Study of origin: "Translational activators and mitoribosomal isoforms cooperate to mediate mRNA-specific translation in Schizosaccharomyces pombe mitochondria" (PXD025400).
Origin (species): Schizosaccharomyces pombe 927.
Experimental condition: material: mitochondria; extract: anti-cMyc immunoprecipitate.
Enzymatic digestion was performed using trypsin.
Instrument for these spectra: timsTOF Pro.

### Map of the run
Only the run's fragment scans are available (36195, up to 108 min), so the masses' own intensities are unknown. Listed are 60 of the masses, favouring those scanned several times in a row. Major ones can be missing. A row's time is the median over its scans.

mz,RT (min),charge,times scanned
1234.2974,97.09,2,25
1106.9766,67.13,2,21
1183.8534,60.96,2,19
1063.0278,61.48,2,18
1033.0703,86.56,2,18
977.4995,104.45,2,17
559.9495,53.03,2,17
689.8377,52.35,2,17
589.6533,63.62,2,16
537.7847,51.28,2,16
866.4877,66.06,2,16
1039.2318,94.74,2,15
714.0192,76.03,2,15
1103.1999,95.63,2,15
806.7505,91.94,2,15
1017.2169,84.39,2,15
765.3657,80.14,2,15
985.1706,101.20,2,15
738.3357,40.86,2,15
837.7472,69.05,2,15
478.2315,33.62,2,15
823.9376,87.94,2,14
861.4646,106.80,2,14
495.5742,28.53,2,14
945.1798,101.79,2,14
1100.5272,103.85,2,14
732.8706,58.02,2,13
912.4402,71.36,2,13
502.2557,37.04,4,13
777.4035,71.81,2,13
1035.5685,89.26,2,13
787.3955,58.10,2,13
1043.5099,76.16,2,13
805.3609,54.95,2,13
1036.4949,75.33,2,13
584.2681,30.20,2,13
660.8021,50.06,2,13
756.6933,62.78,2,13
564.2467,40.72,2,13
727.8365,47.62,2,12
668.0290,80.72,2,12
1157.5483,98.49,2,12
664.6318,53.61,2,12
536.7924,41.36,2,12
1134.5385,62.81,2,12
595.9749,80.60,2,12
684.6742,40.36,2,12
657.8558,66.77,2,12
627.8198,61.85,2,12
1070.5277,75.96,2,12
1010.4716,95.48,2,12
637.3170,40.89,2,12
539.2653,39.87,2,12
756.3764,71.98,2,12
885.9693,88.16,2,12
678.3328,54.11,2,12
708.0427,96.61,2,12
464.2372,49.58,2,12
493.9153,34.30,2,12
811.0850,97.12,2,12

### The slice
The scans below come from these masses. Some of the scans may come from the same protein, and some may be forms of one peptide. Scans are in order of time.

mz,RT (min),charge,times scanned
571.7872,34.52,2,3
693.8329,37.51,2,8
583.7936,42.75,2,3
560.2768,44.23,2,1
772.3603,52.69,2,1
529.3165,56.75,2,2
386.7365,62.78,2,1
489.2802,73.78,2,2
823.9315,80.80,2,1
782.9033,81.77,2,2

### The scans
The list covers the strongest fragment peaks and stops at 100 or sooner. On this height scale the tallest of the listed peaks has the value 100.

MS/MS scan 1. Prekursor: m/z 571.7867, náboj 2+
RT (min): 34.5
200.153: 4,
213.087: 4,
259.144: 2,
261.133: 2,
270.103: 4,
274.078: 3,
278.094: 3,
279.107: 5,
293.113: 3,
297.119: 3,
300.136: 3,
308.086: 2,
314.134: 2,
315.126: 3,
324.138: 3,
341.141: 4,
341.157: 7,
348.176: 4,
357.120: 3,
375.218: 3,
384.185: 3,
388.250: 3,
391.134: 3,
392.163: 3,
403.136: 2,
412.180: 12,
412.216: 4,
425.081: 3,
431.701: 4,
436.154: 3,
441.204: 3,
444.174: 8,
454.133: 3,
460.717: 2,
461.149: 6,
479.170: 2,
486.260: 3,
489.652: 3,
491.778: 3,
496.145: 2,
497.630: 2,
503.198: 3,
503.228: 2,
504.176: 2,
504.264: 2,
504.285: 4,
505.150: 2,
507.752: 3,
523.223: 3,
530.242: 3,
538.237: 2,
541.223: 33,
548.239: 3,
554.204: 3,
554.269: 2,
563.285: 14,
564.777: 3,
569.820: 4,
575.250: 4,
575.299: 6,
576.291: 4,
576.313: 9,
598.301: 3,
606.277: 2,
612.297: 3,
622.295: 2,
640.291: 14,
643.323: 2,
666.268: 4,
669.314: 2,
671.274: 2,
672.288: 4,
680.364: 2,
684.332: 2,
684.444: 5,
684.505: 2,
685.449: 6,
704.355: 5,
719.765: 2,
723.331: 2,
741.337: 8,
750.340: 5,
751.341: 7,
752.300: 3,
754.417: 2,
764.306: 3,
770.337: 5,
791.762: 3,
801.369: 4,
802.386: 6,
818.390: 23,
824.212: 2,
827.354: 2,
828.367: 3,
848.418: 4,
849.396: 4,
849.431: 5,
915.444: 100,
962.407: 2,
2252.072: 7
Putative peptide: QVPNEAEVEK (confidence 99%)
Assignments: y8 = 915.444 | int PNEAE = 541.223 | y7 = 818.390 | int PNEAEV = 640.291 | precursor-NH3^2 = 563.285 | int PNEA = 412.180 | int NEAE = 444.174 | y5 = 575.299 | b7-H2O = 750.340 | y6 = 704.355 | y7-NH3 = 801.369 | b8-H2O = 849.396 | y3 = 375.218 | y4-H2O = 486.260 | int NEA-H2O = 297.119 | int NEA = 315.126 | y9^2 = 507.752 | b6-NH3 = 622.295 | y4 = 504.264

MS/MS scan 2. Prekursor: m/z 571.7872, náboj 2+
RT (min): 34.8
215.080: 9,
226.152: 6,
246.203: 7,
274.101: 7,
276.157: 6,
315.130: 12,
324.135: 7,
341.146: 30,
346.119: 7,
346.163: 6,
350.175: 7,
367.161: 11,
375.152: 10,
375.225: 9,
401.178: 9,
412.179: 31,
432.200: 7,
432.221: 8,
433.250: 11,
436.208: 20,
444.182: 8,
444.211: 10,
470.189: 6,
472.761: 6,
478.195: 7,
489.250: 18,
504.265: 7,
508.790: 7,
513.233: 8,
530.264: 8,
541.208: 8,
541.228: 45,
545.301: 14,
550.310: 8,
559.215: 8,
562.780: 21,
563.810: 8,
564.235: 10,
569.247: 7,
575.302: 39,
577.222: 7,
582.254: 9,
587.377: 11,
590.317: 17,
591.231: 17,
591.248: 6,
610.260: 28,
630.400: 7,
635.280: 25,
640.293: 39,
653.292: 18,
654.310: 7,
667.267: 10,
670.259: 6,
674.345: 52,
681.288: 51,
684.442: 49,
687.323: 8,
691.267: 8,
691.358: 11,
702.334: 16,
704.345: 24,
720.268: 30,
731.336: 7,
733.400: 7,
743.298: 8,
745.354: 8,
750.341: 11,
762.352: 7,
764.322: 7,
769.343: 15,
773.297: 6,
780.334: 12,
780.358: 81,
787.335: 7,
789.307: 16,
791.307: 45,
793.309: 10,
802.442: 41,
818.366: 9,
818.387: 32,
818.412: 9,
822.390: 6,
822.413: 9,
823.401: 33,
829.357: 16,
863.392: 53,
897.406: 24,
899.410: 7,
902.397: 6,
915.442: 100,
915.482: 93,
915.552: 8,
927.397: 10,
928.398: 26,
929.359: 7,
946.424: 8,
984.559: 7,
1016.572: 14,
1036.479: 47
Same precursor as scan 1 and at about the same time. The peaks in common include scan 1's y3, y4, y5, y6, y7 and y8.
Putative peptide: QVPNEAEVEK (confidence 99%)
Assignments: y8 = 915.442 | y5 = 575.302 | y7 = 818.387 | y6 = 704.345 | precursor-H2O^2 = 562.780 | b7-H2O = 750.341 | y3 = 375.225 | y6-NH3 = 687.323 | y4 = 504.265 | y2 = 276.157

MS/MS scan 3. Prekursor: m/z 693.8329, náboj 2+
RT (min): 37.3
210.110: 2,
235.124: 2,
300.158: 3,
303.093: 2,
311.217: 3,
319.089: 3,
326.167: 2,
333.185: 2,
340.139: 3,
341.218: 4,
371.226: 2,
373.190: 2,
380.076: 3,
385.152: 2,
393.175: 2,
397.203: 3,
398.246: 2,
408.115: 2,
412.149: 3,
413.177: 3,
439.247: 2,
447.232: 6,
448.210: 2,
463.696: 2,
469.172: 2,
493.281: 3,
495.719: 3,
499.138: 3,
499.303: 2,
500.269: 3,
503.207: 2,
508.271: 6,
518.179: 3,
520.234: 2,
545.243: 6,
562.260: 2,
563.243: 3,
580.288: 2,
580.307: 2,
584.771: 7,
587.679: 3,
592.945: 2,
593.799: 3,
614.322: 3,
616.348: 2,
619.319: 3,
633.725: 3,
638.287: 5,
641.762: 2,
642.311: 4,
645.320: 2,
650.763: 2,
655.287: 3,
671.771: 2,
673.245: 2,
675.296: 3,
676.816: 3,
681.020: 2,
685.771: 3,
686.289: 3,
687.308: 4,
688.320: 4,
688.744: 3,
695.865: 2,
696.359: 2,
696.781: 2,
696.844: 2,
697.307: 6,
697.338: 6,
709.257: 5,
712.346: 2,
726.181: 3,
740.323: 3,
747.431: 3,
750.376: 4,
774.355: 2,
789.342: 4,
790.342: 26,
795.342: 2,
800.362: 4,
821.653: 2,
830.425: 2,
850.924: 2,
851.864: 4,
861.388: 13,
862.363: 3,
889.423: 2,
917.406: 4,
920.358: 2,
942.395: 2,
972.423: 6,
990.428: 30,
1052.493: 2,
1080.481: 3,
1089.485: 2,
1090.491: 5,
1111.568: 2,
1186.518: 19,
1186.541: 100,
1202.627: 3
Putative peptide: SLPVEANNDNSAR (confidence 99%)
Assignments: y11 = 1186.541 | y9 = 990.428 | y7 = 790.342 | y8 = 861.388 | y11-H2O^2 = 584.771 | b5-H2O = 508.271 | y4 = 447.232 | y9-H2O = 972.423 | y10^2 = 545.243 | int VEA = 300.158 | y9^2 = 495.719 | y10 = 1089.485 | y5 = 562.260 | y3 = 333.185

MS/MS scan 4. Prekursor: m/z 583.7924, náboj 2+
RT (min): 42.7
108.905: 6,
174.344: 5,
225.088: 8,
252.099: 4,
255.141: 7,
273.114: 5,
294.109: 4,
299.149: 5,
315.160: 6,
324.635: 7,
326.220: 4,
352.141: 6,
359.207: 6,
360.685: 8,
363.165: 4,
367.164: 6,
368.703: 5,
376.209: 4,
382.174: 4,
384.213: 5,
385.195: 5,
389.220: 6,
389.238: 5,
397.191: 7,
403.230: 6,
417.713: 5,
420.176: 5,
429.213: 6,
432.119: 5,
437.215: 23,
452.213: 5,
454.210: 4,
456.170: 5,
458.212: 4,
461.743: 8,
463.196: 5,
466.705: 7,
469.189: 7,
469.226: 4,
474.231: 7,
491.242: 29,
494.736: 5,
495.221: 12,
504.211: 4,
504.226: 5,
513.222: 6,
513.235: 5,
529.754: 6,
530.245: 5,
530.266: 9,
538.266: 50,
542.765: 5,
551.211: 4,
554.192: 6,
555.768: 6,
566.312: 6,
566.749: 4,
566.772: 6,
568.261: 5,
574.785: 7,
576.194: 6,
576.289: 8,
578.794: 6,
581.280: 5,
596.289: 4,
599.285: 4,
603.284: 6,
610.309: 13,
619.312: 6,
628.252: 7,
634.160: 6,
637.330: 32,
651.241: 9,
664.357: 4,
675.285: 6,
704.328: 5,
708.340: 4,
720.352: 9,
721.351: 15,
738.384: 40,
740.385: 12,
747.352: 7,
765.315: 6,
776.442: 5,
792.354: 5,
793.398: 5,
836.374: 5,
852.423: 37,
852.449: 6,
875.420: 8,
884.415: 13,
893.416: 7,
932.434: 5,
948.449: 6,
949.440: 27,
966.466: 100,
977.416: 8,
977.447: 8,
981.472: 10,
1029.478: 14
Putative peptide: TVNNTVTFDR (confidence 99%)
Assignments: y8 = 966.466 | y4 = 538.266 | y6 = 738.384 | y7 = 852.423 | y5 = 637.330 | y8-NH3 = 949.440 | y3 = 437.215 | y6-NH3 = 721.351 | b5 = 530.266 | y6-H2O^2 = 360.685 | precursor-H2O^2 = 574.785 | y8-H2O = 948.449 | y5-H2O = 619.312 | b4 = 429.213 | b5-NH3 = 513.235 | y7-H2O^2 = 417.713

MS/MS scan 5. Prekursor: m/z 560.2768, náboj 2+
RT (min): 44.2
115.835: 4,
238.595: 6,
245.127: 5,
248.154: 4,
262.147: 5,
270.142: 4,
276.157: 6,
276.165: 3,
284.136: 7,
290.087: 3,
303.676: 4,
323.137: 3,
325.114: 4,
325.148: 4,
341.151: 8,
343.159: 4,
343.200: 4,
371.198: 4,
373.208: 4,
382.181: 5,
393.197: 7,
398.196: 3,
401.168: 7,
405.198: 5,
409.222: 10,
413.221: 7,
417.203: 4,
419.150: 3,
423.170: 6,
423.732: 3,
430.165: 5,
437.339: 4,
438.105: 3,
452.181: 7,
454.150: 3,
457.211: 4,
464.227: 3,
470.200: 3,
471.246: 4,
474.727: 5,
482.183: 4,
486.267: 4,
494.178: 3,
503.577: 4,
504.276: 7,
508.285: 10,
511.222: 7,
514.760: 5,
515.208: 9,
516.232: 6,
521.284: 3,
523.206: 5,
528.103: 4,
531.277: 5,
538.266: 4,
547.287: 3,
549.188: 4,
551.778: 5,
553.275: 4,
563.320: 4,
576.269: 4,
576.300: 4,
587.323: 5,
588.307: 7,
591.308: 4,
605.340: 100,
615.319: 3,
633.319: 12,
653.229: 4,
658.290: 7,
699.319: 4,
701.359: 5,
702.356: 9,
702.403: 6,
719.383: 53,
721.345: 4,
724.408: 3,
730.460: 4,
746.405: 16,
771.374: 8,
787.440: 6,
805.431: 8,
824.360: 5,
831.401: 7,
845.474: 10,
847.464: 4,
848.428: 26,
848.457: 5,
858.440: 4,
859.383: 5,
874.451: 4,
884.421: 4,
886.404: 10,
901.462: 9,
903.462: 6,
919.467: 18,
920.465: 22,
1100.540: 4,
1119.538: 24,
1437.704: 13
Putative peptide: AEAENPVFSR (confidence 99%)
Assignments: y5 = 605.340 | y6 = 719.383 | y7 = 848.428 | precursor = 1119.538 | y8 = 919.467 | y4 = 508.285 | y3 = 409.222 | y8-H2O = 901.462 | b5 = 515.208 | y6-NH3 = 702.356 | b4 = 401.168 | y5-NH3 = 588.307 | y7-NH3 = 831.401 | y2-NH3 = 245.127 | y2 = 262.147 | y6-H2O = 701.359 | y5-H2O = 587.323

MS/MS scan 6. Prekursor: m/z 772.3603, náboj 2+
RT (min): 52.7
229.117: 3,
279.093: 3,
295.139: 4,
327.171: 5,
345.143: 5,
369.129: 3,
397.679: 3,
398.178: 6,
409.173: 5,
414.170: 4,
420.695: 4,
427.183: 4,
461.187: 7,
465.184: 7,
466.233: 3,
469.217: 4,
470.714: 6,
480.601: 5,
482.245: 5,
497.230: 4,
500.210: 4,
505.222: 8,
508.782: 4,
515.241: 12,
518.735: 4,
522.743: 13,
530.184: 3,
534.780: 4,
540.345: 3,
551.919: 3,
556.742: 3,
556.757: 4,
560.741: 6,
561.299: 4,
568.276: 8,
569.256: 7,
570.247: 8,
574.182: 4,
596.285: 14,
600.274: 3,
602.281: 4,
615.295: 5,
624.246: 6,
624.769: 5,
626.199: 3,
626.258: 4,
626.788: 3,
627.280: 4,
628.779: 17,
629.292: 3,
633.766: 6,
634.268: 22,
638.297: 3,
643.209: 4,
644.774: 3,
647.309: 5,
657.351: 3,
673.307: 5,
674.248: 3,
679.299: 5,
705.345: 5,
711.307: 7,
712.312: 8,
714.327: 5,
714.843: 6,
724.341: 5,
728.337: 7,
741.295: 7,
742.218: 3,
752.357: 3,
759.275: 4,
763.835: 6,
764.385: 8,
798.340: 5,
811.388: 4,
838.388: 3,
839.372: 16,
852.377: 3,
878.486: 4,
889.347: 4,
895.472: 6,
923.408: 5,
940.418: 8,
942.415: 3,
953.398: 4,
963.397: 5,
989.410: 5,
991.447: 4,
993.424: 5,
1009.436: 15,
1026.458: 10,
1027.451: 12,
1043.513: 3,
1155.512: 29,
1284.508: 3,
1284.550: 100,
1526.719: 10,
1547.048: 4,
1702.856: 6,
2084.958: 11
Putative peptide: MLDHVDQTSQEVAA (confidence 99%)
Assignments: b11 = 1284.550 | b10 = 1155.512 | b11-NH3^2 = 634.268 | b7 = 839.372 | b9-H2O = 1009.436 | b5 = 596.285 | b9 = 1027.451 | b8 = 940.418 | b9-H2O^2 = 505.222 | b6 = 711.307 | b10-H2O^2 = 569.256 | b8^2 = 470.714 | b11-H2O^2 = 633.766 | precursor-NH3^2 = 763.835 | int DQT = 345.143 | y7 = 705.345

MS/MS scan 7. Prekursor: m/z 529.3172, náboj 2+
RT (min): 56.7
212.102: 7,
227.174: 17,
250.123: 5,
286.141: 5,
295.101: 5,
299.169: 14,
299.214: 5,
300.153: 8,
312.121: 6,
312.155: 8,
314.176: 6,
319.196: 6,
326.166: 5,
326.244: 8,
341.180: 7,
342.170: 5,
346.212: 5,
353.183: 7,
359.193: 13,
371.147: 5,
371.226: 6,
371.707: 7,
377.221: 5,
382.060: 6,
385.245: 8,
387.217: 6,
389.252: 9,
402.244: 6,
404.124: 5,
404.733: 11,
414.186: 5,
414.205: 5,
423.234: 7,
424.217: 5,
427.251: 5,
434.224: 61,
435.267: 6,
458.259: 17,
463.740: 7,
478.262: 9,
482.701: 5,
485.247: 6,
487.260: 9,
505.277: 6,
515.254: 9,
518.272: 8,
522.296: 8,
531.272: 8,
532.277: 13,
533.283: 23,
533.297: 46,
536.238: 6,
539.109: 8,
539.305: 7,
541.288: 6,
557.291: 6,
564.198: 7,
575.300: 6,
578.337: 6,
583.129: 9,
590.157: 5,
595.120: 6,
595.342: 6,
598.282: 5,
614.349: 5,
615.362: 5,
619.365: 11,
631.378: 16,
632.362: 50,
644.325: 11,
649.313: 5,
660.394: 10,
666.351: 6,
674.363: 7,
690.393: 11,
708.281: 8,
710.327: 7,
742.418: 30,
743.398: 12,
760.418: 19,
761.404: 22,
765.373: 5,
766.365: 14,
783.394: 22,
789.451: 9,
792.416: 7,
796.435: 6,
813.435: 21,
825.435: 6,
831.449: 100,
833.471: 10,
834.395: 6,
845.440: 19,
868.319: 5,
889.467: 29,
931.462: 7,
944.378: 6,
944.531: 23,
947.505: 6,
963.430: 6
Putative peptide: LLAELNEKK (confidence 65%)
Assignments: y7 = 831.449 | y8 = 944.531 | y7-H2O = 813.435 | y6 = 760.418 | b2 = 227.174 | y5 = 631.378 | y6-NH3 = 743.398 | y6-H2O^2 = 371.707 | y3-NH3 = 387.217 | b4 = 427.251 | y5-NH3 = 614.349

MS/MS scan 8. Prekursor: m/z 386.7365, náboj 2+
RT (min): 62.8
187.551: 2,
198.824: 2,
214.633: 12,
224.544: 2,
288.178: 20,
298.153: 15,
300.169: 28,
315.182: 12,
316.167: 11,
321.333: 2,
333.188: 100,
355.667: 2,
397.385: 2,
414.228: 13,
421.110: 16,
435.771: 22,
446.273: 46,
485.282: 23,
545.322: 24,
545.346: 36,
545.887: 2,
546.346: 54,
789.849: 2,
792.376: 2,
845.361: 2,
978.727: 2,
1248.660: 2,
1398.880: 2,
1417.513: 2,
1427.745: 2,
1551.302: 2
Putative peptide: GGIVLWK (confidence 75%)
Assignments: y2 = 333.188 | y3 = 446.273 | y4 = 545.346 | int LW = 300.169 | y2-H2O = 315.182 | y2-NH3 = 316.167

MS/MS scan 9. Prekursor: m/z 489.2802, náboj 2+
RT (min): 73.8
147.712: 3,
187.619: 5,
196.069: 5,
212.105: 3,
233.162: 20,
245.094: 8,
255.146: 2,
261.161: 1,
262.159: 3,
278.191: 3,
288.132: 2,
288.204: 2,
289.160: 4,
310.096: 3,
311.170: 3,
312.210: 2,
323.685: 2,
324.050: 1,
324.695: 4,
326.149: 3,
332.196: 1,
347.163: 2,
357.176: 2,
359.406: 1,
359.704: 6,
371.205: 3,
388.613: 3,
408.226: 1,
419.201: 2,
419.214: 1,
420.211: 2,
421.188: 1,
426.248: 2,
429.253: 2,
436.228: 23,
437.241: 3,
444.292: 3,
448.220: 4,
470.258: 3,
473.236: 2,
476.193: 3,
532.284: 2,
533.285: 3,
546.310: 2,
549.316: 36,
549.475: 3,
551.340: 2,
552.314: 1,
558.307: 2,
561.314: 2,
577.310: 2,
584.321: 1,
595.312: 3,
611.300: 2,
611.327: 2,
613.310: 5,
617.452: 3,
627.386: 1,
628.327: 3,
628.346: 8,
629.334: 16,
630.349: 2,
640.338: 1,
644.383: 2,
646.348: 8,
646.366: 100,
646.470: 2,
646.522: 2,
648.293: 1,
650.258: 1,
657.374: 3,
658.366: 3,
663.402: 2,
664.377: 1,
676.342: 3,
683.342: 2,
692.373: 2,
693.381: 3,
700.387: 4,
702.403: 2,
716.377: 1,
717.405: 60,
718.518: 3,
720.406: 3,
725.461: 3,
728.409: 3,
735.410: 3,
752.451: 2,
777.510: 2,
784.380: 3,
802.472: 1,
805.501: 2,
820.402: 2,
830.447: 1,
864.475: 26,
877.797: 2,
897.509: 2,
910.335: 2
Putative peptide: LFAPIFNR (confidence 99%)
Assignments: y5 = 646.366 | y6 = 717.405 | y4 = 549.316 | y7 = 864.475 | y3 = 436.228 | a2 = 233.162 | y5-NH3 = 629.334 | y2 = 289.160 | y6-NH3 = 700.387 | b4 = 429.253 | y3-NH3 = 419.201 | y4-NH3 = 532.284 | y5^2 = 323.685 | b3 = 332.196 | b2 = 261.161

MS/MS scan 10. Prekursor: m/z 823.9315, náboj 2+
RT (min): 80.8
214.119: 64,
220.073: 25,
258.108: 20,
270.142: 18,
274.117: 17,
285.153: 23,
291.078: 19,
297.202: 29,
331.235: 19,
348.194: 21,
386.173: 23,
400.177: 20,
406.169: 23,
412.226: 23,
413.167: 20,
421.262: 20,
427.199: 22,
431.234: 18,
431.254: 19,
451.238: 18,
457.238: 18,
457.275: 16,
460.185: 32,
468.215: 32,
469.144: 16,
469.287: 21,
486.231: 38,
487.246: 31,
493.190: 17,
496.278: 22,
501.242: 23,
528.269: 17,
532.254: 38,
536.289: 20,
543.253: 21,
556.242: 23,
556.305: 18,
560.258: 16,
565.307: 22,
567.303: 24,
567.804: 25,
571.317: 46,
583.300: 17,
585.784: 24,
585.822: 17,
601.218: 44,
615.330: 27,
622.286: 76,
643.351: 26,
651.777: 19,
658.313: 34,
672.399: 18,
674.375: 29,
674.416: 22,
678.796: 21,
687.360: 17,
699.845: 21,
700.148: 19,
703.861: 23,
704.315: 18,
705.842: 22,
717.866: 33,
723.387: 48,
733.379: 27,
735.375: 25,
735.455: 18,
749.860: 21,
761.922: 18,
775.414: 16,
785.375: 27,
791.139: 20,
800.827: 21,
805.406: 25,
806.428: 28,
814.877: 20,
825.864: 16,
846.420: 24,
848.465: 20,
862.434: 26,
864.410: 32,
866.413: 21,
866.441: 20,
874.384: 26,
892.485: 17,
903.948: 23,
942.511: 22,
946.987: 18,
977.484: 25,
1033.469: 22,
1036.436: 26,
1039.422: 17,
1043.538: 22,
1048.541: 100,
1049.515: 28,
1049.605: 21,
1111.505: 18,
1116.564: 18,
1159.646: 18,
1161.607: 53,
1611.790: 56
Putative peptide: NVANSIALELC(+57.02)ESVK (confidence 99%)
Assignments: y9 = 1048.541 | y5 = 622.286 | b2 = 214.119 | y10 = 1161.607 | b5 = 486.231 | y7 = 864.410 | b5-H2O = 468.215 | y8 = 977.484 | y6 = 735.375 | b3 = 285.153

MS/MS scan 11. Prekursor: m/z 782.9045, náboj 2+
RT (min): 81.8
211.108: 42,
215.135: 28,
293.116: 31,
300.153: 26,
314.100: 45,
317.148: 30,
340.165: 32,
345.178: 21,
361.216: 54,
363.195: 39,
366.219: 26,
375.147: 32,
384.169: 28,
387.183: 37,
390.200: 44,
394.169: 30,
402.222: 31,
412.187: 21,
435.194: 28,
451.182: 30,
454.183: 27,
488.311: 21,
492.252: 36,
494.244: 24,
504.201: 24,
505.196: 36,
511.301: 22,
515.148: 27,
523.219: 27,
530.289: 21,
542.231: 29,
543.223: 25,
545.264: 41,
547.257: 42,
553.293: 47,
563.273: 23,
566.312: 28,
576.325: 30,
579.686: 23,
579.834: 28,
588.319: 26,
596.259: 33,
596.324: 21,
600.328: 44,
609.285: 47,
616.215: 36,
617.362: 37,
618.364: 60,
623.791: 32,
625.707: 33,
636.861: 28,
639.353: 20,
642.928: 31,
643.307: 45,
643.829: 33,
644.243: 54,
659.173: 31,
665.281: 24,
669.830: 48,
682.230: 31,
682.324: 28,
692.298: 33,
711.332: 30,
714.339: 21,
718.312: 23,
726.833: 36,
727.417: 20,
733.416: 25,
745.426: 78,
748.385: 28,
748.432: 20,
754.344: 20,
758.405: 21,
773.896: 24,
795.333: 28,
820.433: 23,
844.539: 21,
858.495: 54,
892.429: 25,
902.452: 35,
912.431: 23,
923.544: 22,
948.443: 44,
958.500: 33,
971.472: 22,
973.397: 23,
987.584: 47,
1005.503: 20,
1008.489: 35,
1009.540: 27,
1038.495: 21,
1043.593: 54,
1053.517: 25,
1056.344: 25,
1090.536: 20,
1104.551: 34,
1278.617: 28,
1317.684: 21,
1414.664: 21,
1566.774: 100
Putative peptide: ASEFSGQIQELLSR (confidence 90%)
Assignments: y6 = 745.426 | y9 = 1043.593 | y7 = 858.495 | y5-NH3 = 600.328 | b9 = 948.443 | y5 = 617.362 | b4 = 435.194 | b5-H2O = 504.201 | precursor-H2O^2 = 773.896 | y4 = 488.311 | y6-H2O = 727.417 | y11^2 = 639.353

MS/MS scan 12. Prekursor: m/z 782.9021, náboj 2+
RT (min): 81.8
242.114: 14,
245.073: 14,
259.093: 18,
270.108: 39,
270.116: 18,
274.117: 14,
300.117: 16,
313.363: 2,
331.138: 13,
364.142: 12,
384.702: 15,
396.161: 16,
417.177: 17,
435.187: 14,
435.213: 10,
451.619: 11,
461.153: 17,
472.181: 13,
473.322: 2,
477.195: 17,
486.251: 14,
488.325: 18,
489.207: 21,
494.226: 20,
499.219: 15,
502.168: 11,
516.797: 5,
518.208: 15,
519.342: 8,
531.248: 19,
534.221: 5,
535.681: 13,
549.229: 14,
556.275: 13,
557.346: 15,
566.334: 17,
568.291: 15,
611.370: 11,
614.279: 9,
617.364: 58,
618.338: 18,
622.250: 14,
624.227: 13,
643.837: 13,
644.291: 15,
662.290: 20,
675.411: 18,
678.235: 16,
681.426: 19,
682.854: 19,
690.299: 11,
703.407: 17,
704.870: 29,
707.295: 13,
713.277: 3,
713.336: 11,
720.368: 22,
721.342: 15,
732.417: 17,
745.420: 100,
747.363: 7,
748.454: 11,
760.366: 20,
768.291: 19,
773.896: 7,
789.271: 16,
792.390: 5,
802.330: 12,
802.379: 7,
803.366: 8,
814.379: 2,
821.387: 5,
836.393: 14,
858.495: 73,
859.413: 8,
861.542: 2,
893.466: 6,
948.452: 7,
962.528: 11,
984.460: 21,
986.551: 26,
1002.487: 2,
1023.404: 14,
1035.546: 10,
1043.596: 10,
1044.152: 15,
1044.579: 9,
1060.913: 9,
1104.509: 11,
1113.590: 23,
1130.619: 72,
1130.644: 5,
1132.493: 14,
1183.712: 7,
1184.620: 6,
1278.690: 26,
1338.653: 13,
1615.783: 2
Same precursor as scan 11 and at about the same time. Shared peaks include scan 11's b4, b9, y5, y6, y7 and y9.
Putative peptide: ASEFSGQIQELLSR (confidence 99%)
Assignments: y6 = 745.420 | y7 = 858.495 | y10 = 1130.619 | y5 = 617.364 | b3-H2O = 270.108 | y8 = 986.551 | y10-NH3 = 1113.590 | y4 = 488.325 | b4-H2O = 417.177 | b4 = 435.187 | b7 = 707.295 | y9 = 1043.596 | b8-NH3 = 803.366 | b8-H2O = 802.379 | b9 = 948.452 | precursor-H2O^2 = 773.896

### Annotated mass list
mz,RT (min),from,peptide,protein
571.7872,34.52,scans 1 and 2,QVPNEAEVEK,srp101
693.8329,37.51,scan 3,SLPVEANNDNSAR,srp101
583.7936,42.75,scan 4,TVNNTVTFDR,srp101
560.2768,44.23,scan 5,AEAENPVFSR,bag101
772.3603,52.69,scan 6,MLDHVDQTSQEVAA,bag101
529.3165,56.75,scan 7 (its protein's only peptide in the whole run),LLAELNEKK (uncertain),"nup61, if the peptide is right (rests on one peptide)"
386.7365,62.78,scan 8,GGIVLWK (uncertain),"srp101, if the peptide is right"
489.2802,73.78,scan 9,LFAPIFNR,srp101
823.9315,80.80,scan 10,NVANSIALELC(+57.02)ESVK,srp101
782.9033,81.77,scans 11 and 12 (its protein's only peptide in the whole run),ASEFSGQIQELLSR,SPBC365.08c (rests on one peptide)

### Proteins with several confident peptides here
- Scans 1, 2, 3, 4, 9 and 10: 5 peptides of Signal recognition particle receptor subunit alpha homolog (srp101, O43032). These scans cover residues 42-51, 102-119, 132-144 and 276-290 of its 547 residues. Scan 8 may belong here too.
- Scans 5 and 6: 2 peptides of BAG family molecular chaperone regulator 1A (bag101, O60125). These scans cover residues 96-105 and 182-195 of its 195 residues.